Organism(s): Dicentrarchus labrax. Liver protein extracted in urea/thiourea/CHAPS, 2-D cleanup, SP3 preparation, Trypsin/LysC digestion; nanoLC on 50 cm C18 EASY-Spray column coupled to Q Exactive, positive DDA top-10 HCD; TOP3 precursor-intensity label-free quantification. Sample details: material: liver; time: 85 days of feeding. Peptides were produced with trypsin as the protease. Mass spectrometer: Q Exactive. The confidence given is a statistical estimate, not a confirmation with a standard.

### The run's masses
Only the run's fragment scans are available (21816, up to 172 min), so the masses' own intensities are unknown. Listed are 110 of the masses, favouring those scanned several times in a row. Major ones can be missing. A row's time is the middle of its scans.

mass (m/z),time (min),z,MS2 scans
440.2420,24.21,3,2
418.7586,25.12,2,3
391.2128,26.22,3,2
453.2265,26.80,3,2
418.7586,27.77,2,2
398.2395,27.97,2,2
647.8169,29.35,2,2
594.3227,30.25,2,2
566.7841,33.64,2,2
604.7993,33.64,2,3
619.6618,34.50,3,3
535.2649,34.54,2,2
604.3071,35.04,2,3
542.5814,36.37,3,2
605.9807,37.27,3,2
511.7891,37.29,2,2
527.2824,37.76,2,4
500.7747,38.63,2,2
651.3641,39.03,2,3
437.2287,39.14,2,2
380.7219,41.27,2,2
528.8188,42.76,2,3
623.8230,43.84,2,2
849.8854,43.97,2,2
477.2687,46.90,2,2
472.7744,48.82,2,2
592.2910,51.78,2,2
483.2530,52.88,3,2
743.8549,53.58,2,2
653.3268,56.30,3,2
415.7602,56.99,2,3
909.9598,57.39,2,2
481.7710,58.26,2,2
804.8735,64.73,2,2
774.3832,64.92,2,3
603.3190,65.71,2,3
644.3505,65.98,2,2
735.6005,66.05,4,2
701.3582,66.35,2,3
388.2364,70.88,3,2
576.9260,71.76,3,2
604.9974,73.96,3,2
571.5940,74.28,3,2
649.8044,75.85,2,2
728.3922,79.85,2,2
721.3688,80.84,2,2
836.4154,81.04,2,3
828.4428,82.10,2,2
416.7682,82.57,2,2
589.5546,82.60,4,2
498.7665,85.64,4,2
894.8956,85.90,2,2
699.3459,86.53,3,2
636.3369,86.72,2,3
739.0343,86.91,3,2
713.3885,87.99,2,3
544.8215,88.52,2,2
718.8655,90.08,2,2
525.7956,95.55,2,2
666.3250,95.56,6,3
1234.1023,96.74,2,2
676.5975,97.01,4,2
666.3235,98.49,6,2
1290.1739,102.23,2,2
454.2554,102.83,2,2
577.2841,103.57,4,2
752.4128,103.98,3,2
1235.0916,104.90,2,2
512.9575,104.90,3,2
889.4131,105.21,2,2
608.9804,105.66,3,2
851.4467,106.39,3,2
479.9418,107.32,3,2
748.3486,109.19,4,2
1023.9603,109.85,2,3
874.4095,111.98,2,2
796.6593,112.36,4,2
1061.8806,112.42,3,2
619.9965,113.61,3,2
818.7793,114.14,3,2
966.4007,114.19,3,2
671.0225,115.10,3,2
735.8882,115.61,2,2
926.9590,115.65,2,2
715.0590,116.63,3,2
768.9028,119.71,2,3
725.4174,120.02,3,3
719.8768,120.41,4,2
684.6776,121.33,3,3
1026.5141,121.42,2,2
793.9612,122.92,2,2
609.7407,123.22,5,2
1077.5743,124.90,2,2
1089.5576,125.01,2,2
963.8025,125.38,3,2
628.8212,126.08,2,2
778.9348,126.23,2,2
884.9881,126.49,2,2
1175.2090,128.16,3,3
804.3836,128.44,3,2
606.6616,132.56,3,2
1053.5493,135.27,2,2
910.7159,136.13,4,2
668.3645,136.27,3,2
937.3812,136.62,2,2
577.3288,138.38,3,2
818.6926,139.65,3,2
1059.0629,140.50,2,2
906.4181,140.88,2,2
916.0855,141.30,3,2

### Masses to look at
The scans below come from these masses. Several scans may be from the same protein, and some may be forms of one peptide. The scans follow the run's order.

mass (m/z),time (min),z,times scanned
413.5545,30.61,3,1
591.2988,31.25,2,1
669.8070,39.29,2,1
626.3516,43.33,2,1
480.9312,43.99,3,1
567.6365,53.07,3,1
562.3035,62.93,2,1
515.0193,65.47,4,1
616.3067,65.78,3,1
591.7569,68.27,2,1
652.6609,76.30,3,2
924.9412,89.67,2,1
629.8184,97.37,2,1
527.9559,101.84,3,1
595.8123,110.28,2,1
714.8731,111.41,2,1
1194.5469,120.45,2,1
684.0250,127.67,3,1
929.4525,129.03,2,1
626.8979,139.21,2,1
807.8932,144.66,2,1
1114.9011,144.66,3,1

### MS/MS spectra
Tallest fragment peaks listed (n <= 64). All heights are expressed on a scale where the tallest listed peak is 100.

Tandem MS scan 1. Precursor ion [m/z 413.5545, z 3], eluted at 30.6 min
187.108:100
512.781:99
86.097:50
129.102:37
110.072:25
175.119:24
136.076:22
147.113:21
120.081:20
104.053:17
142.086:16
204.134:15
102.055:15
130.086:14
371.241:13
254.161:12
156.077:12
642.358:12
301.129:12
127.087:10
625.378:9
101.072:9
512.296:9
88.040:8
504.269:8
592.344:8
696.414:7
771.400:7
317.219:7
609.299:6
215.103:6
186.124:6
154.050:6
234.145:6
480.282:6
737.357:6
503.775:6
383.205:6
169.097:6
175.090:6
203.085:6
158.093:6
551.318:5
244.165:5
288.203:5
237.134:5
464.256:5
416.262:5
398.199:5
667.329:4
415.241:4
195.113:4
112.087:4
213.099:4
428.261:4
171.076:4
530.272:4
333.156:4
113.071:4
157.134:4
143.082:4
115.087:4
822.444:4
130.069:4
Peak annotations:
175.119  y1
288.203  y2
416.262  y3
642.358  y5
771.400  y6
464.256  y7^2
512.781  y8^2
215.103  b2
158.093  y1-NH3
503.775  y8-H2O^2
504.269  y8-NH3^2
88.040  a1
187.108  a2
254.161  internal PR
383.205  internal PRE
609.299  internal PREPE
737.357  internal PREPEQ
86.097  imm L/I
101.072  imm Q
102.055  imm E
112.087  imm R-NH3
Call: DVPREPEQLR
P(correct): 99%

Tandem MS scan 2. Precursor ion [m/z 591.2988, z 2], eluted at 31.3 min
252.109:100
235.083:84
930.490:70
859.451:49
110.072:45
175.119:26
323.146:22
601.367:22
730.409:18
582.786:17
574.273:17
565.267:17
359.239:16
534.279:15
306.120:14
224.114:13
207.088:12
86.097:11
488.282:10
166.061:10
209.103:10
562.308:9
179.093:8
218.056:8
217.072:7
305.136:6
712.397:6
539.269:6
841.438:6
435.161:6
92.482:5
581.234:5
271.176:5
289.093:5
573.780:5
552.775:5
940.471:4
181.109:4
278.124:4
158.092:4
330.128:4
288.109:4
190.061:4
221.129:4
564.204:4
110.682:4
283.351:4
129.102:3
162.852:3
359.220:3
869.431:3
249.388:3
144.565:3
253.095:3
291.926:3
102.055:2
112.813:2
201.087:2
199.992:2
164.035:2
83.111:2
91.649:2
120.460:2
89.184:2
Peak annotations:
175.119  y1
359.239  y3
488.282  y4
601.367  y5
730.409  y6
859.451  y7
930.490  y8
534.279  y9^2
252.109  b2
323.146  b3
581.234  b5
158.092  y1-NH3
271.176  y2-NH3
712.397  y6-H2O
841.438  y7-H2O
235.083  b2-NH3
305.136  b3-H2O
306.120  b3-NH3
435.161  b4-NH3
564.204  b5-NH3
224.114  a2
582.786  precursor-NH3^2
181.109  internal HA-CO
201.087  internal AE
209.103  internal HA
330.128  internal AEE
86.097  imm L/I
102.055  imm E
110.072  imm H
Call: NHAEELEALR
P(correct): 99%

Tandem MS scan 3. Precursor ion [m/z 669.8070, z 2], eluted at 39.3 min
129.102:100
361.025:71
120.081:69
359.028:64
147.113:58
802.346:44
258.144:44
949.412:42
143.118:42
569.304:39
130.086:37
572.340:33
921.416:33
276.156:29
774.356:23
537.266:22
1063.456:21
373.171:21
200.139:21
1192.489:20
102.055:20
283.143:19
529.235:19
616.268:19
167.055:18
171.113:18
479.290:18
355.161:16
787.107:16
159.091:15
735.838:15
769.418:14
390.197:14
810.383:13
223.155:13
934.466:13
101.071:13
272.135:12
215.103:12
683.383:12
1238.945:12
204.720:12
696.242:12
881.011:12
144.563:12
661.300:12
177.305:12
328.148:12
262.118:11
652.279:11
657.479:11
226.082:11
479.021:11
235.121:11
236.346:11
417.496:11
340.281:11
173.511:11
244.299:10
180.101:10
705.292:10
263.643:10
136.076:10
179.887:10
Peak annotations:
147.113  y1
276.156  y2
390.197  y3
537.266  y4
810.383  y6
272.135  b2
529.235  b4
616.268  b5
802.346  b6
949.412  b7
1063.456  b8
1192.489  b9
129.102  y1-H2O
130.086  y1-NH3
258.144  y2-H2O
373.171  y3-NH3
921.416  y7-H2O
774.356  a6
661.300  precursor-NH3^2
101.071  imm Q
102.055  imm E
120.081  imm F
159.091  imm W
Call: RDQESWFNEK
P(correct): 99%

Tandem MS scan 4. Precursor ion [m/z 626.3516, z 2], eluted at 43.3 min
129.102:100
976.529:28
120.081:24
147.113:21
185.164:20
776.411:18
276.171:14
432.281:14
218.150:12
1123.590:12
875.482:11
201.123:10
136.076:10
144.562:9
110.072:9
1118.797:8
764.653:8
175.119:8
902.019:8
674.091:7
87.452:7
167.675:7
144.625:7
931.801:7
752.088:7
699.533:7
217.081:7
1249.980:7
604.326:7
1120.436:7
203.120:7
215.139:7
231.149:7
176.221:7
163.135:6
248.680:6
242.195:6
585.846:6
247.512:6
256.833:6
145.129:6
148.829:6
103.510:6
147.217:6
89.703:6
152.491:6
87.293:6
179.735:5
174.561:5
Peak annotations:
147.113  y1
218.150  y2
432.281  y4
604.326  y6
776.411  y8
875.482  y9
976.529  y10
1123.590  y11
276.171  b2
129.102  y1-H2O
201.123  y2-NH3
120.081  imm F
Call: KFTVTAGDLTAK
P(correct): 99%

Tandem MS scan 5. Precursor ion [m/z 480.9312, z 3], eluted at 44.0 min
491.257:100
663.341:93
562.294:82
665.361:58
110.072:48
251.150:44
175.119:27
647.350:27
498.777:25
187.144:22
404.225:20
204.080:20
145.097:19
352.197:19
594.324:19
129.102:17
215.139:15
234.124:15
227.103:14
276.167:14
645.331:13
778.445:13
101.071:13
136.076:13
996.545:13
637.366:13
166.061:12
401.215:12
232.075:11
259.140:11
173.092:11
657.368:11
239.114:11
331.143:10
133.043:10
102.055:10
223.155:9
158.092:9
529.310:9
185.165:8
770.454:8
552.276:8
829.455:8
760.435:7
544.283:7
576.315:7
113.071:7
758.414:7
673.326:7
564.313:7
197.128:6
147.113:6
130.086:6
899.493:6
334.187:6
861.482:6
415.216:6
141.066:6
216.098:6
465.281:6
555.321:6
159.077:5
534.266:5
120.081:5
Peak annotations:
175.119  y1
276.167  y2
404.225  y3
491.257  y4
562.294  y5
663.341  y6
251.150  b2
352.197  b3
465.281  b4
594.324  b5
665.361  b6
778.445  b7
158.092  y1-NH3
259.140  y2-NH3
544.283  y5-H2O
645.331  y6-H2O
758.414  y7-H2O
829.455  y8-H2O
334.187  b3-H2O
576.315  b5-H2O
647.350  b6-H2O
760.435  b7-H2O
861.482  b8-H2O
223.155  a2
637.366  a6
141.066  internal AS-H2O
145.097  internal TA-CO
159.077  internal AS
173.092  internal TA
187.144  internal TL-CO
197.128  internal TL-H2O
215.139  internal TL
216.098  internal SQ
239.114  internal HT
415.216  internal TLEA
101.071  imm Q
102.055  imm E
110.072  imm H
Call: LHTLEALTASQTR
P(correct): 99%

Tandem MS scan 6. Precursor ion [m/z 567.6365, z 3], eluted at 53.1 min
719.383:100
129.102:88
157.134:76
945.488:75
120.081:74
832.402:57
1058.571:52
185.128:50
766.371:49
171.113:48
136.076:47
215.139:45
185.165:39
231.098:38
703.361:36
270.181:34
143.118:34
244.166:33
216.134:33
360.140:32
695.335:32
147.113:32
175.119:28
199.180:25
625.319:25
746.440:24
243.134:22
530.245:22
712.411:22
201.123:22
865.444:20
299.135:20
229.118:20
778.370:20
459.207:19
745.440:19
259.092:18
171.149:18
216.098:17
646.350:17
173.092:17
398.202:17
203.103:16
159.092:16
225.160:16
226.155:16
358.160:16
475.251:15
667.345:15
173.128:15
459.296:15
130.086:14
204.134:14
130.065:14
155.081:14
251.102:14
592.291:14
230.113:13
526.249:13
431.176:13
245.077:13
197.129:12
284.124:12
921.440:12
Peak annotations:
147.113  y1
244.166  y2
459.296  y4
703.361  y6
832.402  y7
945.488  y8
1058.571  y9
185.128  b2
129.102  y1-H2O
130.086  y1-NH3
226.155  y2-H2O
526.249  b5-H2O
625.319  b6-H2O
157.134  a2
358.160  internal EEV
360.140  internal TEE
431.176  internal ATEE
459.207  internal TEEV
Call: IATEEVILEDESKPK
P(correct): 99%

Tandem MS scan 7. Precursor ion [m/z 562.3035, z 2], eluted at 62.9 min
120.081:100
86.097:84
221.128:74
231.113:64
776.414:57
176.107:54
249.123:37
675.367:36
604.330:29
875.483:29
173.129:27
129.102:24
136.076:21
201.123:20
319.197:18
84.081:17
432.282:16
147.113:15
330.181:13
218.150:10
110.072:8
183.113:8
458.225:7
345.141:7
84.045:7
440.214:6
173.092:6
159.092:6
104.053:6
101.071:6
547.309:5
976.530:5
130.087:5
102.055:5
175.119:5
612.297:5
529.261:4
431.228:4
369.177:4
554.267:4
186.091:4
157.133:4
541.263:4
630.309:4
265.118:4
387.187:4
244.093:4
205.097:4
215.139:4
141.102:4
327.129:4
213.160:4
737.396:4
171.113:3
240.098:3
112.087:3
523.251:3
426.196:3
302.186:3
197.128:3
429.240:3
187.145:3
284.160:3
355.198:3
Against scan 4, the neutral mass is about 128.10 Da lighter. Shared peaks include scan 4's y1, y2, y4, y6, y8, y9 and y10.
Peak annotations:
147.113  y1
218.150  y2
319.197  y3
432.282  y4
547.309  y5
604.330  y6
675.367  y7
776.414  y8
875.483  y9
976.530  y10
249.123  b2
129.102  y1-H2O
130.087  y1-NH3
201.123  y2-NH3
429.240  y9-H2O^2
231.113  b2-H2O
330.181  b3-H2O
431.228  b4-H2O
221.128  a2
173.092  internal TA
187.145  internal LT-CO
197.128  internal LT-H2O
215.139  internal LT
244.093  internal AGD
345.141  internal TAGD
387.187  internal GDLT
84.081  imm K-NH3
86.097  imm L/I
120.081  imm F
Call: FTVTAGDLTAK
P(correct): 99%

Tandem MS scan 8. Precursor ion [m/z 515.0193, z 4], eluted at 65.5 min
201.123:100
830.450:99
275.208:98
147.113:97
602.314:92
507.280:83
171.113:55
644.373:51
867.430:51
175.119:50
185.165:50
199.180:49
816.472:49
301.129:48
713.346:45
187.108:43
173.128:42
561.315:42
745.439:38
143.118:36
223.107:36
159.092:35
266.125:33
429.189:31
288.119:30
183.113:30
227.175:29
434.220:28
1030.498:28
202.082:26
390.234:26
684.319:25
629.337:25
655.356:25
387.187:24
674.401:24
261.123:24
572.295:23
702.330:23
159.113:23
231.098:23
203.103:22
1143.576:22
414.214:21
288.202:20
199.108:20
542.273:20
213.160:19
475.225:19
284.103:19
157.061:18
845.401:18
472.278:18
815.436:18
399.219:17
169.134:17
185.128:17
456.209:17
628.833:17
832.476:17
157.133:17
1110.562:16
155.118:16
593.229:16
Peak annotations:
147.113  y1
275.208  y2
390.234  y3
602.314  y5
867.430  y7
434.220  y7^2
1030.498  y8
1143.576  y9
572.295  y9^2
628.833  y10^2
201.123  b2
387.187  b4
702.330  b7
187.108  y3-NH3^2
713.346  y6-NH3
183.113  b2-H2O
684.319  b7-H2O
173.128  a2
288.119  internal TEG
414.214  internal LYH
429.189  internal YHQ
456.209  internal PDDK
542.273  internal LYHQ
629.337  y10^2 M+1
Call: VTEGLSDVILYHQPDDKK
P(correct): 99%

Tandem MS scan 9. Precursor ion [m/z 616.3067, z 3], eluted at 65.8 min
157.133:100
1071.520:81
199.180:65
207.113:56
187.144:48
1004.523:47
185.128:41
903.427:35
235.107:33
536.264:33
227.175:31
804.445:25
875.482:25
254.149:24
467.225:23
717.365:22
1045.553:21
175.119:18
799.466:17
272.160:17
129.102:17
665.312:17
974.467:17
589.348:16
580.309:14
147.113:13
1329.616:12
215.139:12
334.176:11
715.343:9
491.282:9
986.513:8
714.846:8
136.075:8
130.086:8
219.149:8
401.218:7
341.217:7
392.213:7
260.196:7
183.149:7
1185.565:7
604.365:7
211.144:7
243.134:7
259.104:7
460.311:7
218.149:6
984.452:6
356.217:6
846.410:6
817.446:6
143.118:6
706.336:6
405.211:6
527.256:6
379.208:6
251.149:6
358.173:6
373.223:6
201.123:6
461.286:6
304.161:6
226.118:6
Peak annotations:
175.119  y1
304.161  y2
467.225  y3
580.309  y4
717.365  y5
846.410  y6
903.427  y7
974.467  y8
1071.520  y9
536.264  y9^2
1185.565  y10
1329.616  y12
665.312  y12^2
714.846  y13^2
185.128  b2
272.160  b3
527.256  y9-H2O^2
706.336  y13-NH3^2
254.149  b3-H2O
401.218  b4-H2O
157.133  a2
201.123  internal IS
207.113  internal SF-CO
226.118  internal PAG
235.107  internal SF
251.149  internal HI
259.104  internal GSN
334.176  internal SFV
358.173  internal VGSN
136.075  imm Y
715.343  y13^2 M+1
Call: AISFVGSNPAGEHIYER
P(correct): 99%

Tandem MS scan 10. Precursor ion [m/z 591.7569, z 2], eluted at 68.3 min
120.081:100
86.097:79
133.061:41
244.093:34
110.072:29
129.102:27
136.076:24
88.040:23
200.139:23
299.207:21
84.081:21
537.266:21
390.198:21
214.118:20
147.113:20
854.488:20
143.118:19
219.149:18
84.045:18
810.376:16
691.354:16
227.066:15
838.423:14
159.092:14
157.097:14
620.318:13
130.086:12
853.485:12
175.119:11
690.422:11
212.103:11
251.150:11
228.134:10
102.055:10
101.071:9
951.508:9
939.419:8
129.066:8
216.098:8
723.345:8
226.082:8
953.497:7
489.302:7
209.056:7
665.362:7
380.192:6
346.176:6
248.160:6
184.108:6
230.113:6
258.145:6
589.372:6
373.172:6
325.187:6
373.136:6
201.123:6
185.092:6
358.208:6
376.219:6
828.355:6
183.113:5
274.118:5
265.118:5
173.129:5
Compared with scan 3, this peptide measures about 156.10 Da lighter. Shared peaks include scan 3's y1, y3, y4 and y6. Moved by the same mass: that scan's b4 to 373.136 (b3 here).
Peak annotations:
147.113  y1
390.198  y3
537.266  y4
723.345  y5
810.376  y6
939.419  y7
244.093  b2
373.136  b3
129.102  y1-H2O
130.086  y1-NH3
258.145  y2-H2O
373.172  y3-NH3
226.082  b2-H2O
227.066  b2-NH3
88.040  a1
216.098  a2
84.045  imm E-H2O
84.081  imm K-NH3
101.071  imm Q
102.055  imm E
120.081  imm F
159.092  imm W
Call: DQESWFNEK
P(correct): 99%
Likely also present: QTLFASQVMR, charge 2, m/z 590.81; its peaks: y1 175.119, b2 230.113, y5 620.318, y6 691.354, y7 838.423, y8 951.508

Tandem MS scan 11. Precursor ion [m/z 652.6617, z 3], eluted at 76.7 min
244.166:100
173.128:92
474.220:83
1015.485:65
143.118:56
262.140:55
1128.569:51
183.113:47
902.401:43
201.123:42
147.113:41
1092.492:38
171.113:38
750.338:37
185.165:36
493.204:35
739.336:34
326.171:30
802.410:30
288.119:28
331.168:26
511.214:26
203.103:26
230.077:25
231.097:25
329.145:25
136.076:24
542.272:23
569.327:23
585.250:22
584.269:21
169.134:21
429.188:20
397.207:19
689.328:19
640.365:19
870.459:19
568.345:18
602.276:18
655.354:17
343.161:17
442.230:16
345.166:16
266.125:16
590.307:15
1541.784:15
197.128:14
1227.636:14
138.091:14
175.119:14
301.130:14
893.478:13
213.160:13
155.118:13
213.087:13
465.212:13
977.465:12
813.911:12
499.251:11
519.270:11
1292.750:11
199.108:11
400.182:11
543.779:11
Peak annotations:
147.113  y1
262.140  y2
474.220  y4
602.276  y5
739.336  y6
902.401  y7
1015.485  y8
1128.569  y9
1227.636  y10
813.911  y14^2
201.123  b2
584.269  y5-H2O
585.250  y5-NH3
183.113  b2-H2O
173.128  a2
288.119  internal TEG
329.145  internal NDV
343.161  internal LND
400.182  internal GLND
429.188  internal YHQ
442.230  internal LNDV
542.272  internal LYHQ
136.076  imm Y
Call: VTEGLNDVILYHQPDDK
P(correct): 99%

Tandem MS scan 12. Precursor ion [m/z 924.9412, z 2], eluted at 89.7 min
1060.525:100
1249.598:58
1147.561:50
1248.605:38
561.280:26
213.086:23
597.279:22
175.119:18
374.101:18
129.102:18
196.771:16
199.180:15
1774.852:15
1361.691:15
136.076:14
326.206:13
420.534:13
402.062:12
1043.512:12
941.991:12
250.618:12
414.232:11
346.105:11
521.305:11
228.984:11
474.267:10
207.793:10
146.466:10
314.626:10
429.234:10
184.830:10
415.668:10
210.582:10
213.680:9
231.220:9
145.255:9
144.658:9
Peak annotations:
175.119  y1
561.280  y5
1060.525  y10
1147.561  y11
1248.605  y12
1361.691  y13
1249.598  y12 M+1
Call: AEDATLTSPAVTMPTMGR
P(correct): 90%

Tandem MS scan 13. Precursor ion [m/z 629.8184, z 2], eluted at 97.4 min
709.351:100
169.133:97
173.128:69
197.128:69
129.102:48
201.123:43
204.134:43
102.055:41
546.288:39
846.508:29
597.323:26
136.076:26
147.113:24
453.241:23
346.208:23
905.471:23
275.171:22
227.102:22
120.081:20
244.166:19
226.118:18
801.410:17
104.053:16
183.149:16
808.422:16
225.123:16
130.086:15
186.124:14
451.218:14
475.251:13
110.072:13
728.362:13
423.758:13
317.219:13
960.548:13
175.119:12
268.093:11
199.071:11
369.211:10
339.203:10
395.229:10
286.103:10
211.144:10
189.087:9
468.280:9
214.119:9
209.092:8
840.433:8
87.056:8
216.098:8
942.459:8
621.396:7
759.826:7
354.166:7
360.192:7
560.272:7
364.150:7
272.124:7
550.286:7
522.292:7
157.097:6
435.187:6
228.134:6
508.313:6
Peak annotations:
147.113  y1
204.134  y2
275.171  y3
346.208  y4
475.251  y5
546.288  y6
709.351  y7
808.422  y8
905.471  y9
453.241  y9^2
225.123  b2
354.166  b3
451.218  b4
550.286  b5
129.102  y1-H2O
130.086  y1-NH3
186.124  y2-H2O
197.128  a2
522.292  a5
272.124  internal AEA
360.192  internal PVY
364.150  internal YAE
435.187  internal YAEA
560.272  internal PVYAE
102.055  imm E
136.076  imm Y
Call: [Gln->pyro-Glu]-QLEPVYAEAAGK
P(correct): 99%
Likely also present: SIVNPQLITFK, charge 2, m/z 630.37; its peaks: b2 201.123, y3 395.229, y4 508.313, y5 621.396, y7 846.508, y8 960.548

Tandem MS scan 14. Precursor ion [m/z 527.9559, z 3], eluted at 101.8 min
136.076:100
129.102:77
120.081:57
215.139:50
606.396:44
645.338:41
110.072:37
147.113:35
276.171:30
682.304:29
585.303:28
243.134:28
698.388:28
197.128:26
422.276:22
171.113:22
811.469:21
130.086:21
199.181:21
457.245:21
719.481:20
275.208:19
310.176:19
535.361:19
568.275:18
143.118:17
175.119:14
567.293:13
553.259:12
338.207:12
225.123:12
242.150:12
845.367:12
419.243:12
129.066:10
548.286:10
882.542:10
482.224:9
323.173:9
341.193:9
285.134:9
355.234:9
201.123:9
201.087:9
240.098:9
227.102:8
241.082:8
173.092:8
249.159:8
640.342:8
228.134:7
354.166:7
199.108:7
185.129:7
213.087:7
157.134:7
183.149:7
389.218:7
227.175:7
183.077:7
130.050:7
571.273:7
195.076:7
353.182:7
Peak annotations:
147.113  y1
275.208  y2
422.276  y3
535.361  y4
606.396  y5
719.481  y6
882.542  y7
571.273  b5
129.102  y1-H2O
130.086  y1-NH3
240.098  b2-H2O
241.082  b2-NH3
353.182  b3-H2O
354.166  b3-NH3
482.224  b4-H2O
553.259  b5-H2O
682.304  b6-H2O
845.367  b7-H2O
120.081  imm F
136.076  imm Y
Call: QELEAEYLAIFKK
P(correct): 99%
Likely also present: ELLIQFYK, charge 2, m/z 527.30; its peaks: b2 243.134, y2 310.176, y3 457.245, y4 585.303, y5 698.388, y6 811.469

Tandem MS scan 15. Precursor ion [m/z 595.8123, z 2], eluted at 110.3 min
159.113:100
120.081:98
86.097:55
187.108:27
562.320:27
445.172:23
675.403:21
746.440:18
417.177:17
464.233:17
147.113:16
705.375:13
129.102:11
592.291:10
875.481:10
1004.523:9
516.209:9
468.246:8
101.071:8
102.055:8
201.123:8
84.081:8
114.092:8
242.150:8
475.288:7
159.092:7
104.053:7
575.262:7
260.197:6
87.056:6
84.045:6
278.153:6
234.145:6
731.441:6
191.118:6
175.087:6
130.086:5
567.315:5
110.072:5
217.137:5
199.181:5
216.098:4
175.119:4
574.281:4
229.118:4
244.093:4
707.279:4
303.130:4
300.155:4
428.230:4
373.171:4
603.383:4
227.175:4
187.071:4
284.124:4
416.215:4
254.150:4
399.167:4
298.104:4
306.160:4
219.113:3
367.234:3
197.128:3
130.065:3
Peak annotations:
147.113  y1
278.153  y2
464.233  y3
592.291  y4
705.375  y5
875.481  y7
1004.523  y8
187.108  b2
373.171  b4
129.102  y1-H2O
130.086  y1-NH3
574.281  y4-H2O
575.262  y4-NH3
468.246  b5-H2O
159.113  a2
187.071  internal EG
199.181  internal II-CO
201.123  internal VE-CO
227.175  internal II
229.118  internal VE
242.150  internal IQ
300.155  internal EGI
428.230  internal IQW
84.045  imm E-H2O
84.081  imm K-NH3
86.097  imm L/I
101.071  imm Q
102.055  imm E
104.053  imm M
159.092  imm W
Call: SVEGIIQWMK
P(correct): 90%

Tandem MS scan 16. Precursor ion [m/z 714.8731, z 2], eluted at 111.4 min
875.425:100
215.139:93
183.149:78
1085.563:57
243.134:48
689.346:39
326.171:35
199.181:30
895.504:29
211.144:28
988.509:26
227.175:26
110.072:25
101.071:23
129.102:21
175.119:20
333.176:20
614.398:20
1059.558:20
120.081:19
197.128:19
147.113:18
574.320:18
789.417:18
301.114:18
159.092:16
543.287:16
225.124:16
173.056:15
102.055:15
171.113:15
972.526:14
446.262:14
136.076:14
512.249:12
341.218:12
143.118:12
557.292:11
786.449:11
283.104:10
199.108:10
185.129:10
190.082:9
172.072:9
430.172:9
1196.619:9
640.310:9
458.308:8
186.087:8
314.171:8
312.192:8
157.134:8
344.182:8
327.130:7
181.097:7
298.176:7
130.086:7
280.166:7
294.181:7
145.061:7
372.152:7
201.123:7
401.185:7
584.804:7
Peak annotations:
147.113  y1
333.176  y3
446.262  y4
574.320  y5
689.346  y6
875.425  y7
988.509  y8
1085.563  y9
543.287  y9^2
243.134  b2
344.182  b3
129.102  y1-H2O
130.086  y1-NH3
557.292  y5-NH3
584.804  y10-H2O^2
225.124  b2-H2O
326.171  b3-H2O
102.055  a1
215.139  a2
143.118  internal LG-CO
171.113  internal LG
181.097  internal TP-H2O
183.149  internal PI-CO
199.108  internal TP
211.144  internal PI
294.181  internal LTP-H2O
312.192  internal LTP
430.172  internal WDQ
512.249  internal PIWD
640.310  internal PIWDQ
101.071  imm Q
159.092  imm W
Call: ELTPIWDQLGEK
P(correct): 99%

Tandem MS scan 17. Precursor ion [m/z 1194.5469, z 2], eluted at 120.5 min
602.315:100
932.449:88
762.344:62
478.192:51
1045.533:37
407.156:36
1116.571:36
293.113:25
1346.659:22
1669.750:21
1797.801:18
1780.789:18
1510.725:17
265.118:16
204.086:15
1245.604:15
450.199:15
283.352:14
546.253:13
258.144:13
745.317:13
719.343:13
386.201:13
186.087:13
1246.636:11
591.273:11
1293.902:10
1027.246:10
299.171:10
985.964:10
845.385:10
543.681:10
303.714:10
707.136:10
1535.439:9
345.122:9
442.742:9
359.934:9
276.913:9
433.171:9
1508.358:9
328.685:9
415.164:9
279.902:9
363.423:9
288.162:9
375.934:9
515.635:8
Peak annotations:
602.315  y5
762.344  y6
932.449  y8
1045.533  y9
1116.571  y10
1245.604  y11
1346.659  y12
1669.750  y14
1797.801  y15
293.113  b2
407.156  b3
478.192  b4
591.273  b5
719.343  b6
258.144  y2-NH3
386.201  y3-H2O
745.317  y6-NH3
1780.789  y15-NH3
265.118  a2
450.199  a4
186.087  internal NA
299.171  internal NAI
Call: YENAIQC[Carbamidomethyl]YTEAIGLC[Carbamidomethyl]PTEQK
P(correct): 99%

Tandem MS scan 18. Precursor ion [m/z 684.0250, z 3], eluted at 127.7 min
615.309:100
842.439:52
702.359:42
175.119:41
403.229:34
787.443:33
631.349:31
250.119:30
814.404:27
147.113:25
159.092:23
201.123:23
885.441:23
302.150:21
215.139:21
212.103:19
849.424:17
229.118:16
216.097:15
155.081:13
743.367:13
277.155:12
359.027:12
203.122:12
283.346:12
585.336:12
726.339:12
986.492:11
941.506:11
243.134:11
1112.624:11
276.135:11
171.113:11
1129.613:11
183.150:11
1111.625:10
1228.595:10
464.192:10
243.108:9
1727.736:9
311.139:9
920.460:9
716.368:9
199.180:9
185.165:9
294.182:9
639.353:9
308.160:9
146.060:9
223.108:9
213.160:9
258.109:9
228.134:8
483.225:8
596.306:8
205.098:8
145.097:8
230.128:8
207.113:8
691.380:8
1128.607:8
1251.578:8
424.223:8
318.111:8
Peak annotations:
175.119  y1
403.229  y3
615.309  y5
308.160  y5^2
743.367  y6
814.404  y7
885.441  y8
986.492  y9
1228.595  y12
483.225  b4
596.306  b5
726.339  y6-NH3
155.081  b2-H2O
302.150  b3-H2O
691.380  b6-H2O
145.097  a2
243.108  internal GNA
424.223  internal FYL
Call: ATFYLLIGNATAAQPDLDR
P(correct): 99%

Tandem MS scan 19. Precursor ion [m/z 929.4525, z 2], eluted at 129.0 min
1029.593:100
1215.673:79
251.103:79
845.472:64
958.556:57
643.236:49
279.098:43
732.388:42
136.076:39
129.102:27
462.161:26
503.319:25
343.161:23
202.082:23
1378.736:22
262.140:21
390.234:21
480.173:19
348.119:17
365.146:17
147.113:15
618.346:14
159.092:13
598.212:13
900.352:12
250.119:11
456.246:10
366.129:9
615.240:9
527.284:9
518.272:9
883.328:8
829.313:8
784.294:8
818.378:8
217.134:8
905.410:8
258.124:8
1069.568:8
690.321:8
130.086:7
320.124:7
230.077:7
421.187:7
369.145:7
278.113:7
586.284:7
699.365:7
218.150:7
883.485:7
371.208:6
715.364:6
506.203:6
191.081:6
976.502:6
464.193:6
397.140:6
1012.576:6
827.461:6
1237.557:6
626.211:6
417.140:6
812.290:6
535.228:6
Peak annotations:
147.113  y1
262.140  y2
390.234  y3
503.319  y4
618.346  y5
732.388  y6
845.472  y7
958.556  y8
1029.593  y9
1215.673  y10
1378.736  y11
279.098  b2
366.129  b3
480.173  b4
643.236  b5
829.313  b6
900.352  b7
129.102  y1-H2O
130.086  y1-NH3
715.364  y6-NH3
827.461  y7-H2O
1012.576  y9-NH3
348.119  b3-H2O
462.161  b4-H2O
626.211  b5-NH3
812.290  b6-NH3
883.328  b7-NH3
251.103  a2
615.240  a5
202.082  internal SN
230.077  internal ND
250.119  internal NY-CO
258.124  internal WA
278.113  internal NY
343.161  internal IND
365.146  internal YSN
371.208  internal WAI
421.187  internal YWA
456.246  internal IIND
464.193  internal NYW
535.228  internal NYWA
136.076  imm Y
159.092  imm W
Call: DYSNYWAIINDLKDK
P(correct): 99%

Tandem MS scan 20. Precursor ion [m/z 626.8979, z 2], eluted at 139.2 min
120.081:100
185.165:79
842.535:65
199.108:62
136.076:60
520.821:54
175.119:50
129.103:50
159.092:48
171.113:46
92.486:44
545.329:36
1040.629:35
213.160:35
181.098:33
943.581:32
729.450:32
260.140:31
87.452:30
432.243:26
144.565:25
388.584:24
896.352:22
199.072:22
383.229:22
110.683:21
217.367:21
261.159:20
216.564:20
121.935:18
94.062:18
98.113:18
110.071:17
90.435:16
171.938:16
Peak annotations:
432.243  y4
545.329  y5
729.450  y7
842.535  y8
943.581  y9
1040.629  y10
520.821  y10^2
213.160  b2
129.103  y1-H2O
185.165  a2
383.229  internal PTLA
Call: VIPTLALLLDGK
P(correct): 99%

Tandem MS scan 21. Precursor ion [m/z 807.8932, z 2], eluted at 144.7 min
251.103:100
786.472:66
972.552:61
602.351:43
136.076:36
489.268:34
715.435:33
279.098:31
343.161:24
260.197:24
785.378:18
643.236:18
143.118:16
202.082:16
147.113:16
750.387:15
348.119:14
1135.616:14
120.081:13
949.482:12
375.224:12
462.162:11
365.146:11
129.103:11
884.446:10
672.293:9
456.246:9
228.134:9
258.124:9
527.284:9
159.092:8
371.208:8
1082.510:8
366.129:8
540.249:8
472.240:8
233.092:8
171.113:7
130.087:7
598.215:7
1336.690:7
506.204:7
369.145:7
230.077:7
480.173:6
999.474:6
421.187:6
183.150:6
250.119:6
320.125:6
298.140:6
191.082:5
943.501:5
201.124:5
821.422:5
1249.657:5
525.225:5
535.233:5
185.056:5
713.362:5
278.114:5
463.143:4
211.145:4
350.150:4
Against scan 19, the neutral mass is about 243.12 Da lighter. Shared peaks include that scan's b2, b3, b4, b5 and y1. Shifted by that mass: that scan's y4 to 260.197 (y2 here), y5 to 375.224 (y3 here), y6 to 489.268 (y4 here), y7 to 602.351 (y5 here), y8 to 715.435 (y6 here).
Peak annotations:
147.113  y1
260.197  y2
375.224  y3
489.268  y4
602.351  y5
715.435  y6
786.472  y7
972.552  y8
1135.616  y9
1249.657  y10
1336.690  y11
750.387  y12^2
279.098  b2
366.129  b3
480.173  b4
643.236  b5
129.103  y1-H2O
130.087  y1-NH3
472.240  y4-NH3
348.119  b3-H2O
462.162  b4-H2O
463.143  b4-NH3
251.103  a2
202.082  internal SN
228.134  internal IN
230.077  internal ND
250.119  internal NY-CO
258.124  internal WA
278.114  internal NY
343.161  internal IND
350.150  internal YW
365.146  internal YSN
371.208  internal WAI
421.187  internal YWA
456.246  internal IIND
535.233  internal NYWA
136.076  imm Y
159.092  imm W
Call: DYSNYWAIINDLK
P(correct): 99%

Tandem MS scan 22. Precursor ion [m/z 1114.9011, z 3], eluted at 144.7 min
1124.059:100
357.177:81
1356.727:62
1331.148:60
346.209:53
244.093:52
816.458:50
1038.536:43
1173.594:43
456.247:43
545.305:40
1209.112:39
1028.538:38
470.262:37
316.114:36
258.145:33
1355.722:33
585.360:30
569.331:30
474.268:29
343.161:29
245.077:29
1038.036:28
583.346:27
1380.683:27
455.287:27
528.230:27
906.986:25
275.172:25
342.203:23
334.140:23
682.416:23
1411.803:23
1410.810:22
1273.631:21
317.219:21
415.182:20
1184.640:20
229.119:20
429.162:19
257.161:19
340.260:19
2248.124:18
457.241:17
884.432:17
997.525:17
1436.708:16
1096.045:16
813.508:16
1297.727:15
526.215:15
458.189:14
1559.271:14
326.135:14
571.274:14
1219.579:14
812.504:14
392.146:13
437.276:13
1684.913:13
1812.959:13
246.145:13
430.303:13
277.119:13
Peak annotations:
275.172  y2
346.209  y3
474.268  y4
545.305  y5
816.458  y8
1028.538  y10
1184.640  y11
1297.727  y12
1410.810  y13
1812.959  y16
906.986  y16^2
1038.036  y18^2
1124.059  y20^2
1173.594  y21^2
1209.112  y22^2
1273.631  y23^2
1331.148  y24^2
1380.683  y25^2
340.260  b3
455.287  b4
583.346  b5
682.416  b6
997.525  b9
257.161  y2-H2O
258.145  y2-NH3
457.241  y4-NH3
437.276  b4-H2O
229.119  internal LD
244.093  internal DQ
245.077  internal DE
316.114  internal DEA
342.203  internal LLD
343.161  internal DQV
357.177  internal LDQ
392.146  internal FDE
415.182  internal VDEA
456.247  internal LDQV
458.189  internal DQVD
470.262  internal LLDQ
1038.536  y18^2 M+1
1411.803  y13 M+1
Call: ILLDQVDEAVGDFDEC[Carbamidomethyl]ILLRPDSALAQAQK
P(correct): 99%

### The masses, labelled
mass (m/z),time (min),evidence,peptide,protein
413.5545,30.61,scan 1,DVPREPEQLR,hnrnpa1b
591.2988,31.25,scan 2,NHAEELEALR,krt94 (or a close relative)
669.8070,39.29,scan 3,RDQESWFNEK,krt94 (or a close relative)
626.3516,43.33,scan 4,KFTVTAGDLTAK,pdia2
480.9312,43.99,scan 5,LHTLEALTASQTR,ACBD5A
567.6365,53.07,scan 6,IATEEVILEDESKPK,pak1ip1
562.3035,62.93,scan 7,FTVTAGDLTAK,pdia2
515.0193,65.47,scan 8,VTEGLSDVILYHQPDDKK,a variant or close relative of Synaptotagmin binding cytoplasmic RNA interacting protein (A0A8C4D9Y9)
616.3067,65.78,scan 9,AISFVGSNPAGEHIYER,"Methylmalonate-semialdehyde/malonate-semialdehyde dehydrogenase [acylating], mitochondrial (A0A8C4D911)"
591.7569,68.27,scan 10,DQESWFNEK,krt94 (or a close relative)
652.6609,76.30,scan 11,VTEGLNDVILYHQPDDK,Synaptotagmin binding cytoplasmic RNA interacting protein (A0A8C4D9Y9)
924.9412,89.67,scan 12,AEDATLTSPAVTMPTMGR,"Methylmalonate-semialdehyde/malonate-semialdehyde dehydrogenase [acylating], mitochondrial (A0A8C4D911)"
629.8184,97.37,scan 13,[Gln->pyro-Glu]-QLEPVYAEAAGK,pdia2
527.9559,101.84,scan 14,QELEAEYLAIFKK,PX domain-containing protein (A0A8P4GFU0)
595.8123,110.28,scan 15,SVEGIIQWMK,pdia2
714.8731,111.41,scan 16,ELTPIWDQLGEK,pdia2
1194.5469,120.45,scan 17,YENAIQC[Carbamidomethyl]YTEAIGLC[Carbamidomethyl]PTEQK,Mitochondrial import receptor subunit TOM70 (A0A8C4GQS6)
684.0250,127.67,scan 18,ATFYLLIGNATAAQPDLDR,Mitochondrial import receptor subunit TOM70 (A0A8C4GQS6)
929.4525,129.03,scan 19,DYSNYWAIINDLKDK,krt94 (or a close relative)
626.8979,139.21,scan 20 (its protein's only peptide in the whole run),VIPTLALLLDGK,txndc9 (rests on one peptide)
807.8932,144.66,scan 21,DYSNYWAIINDLK,krt94 (or a close relative)
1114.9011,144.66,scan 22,ILLDQVDEAVGDFDEC[Carbamidomethyl]ILLRPDSALAQAQK,Mitochondrial import receptor subunit TOM70 (A0A8C4GQS6)

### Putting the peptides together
- Scans 2, 3, 10, 19 and 21: 5 peptides of Keratin 93 (krt94, A0A8C4ILG3). These scans cover residues 126-140, 217-226 and 265-274 of its 410 residues.
- Scans 4, 7, 13, 15 and 16: 5 peptides of Protein disulfide-isomerase (pdia2, A0A8C4IP19). These scans cover residues 106-117, 169-178, 376-387 and 452-463 of its 606 residues.
- Scans 8 and 11: 2 peptides of Synaptotagmin binding cytoplasmic RNA interacting protein (A0A8C4D9Y9) or of its close relatives.
- Scans 9 and 12: 2 peptides of Methylmalonate-semialdehyde/malonate-semialdehyde dehydrogenase [acylating], mitochondrial (LOC127367833, A0A8C4D911). These scans cover residues 255-271 and 519-536 of its 536 residues.
- Scans 17, 18 and 22: 3 peptides of Mitochondrial import receptor subunit TOM70 (A0A8C4GQS6). These scans cover residues 99-118, 305-323 and 381-410 of its 577 residues.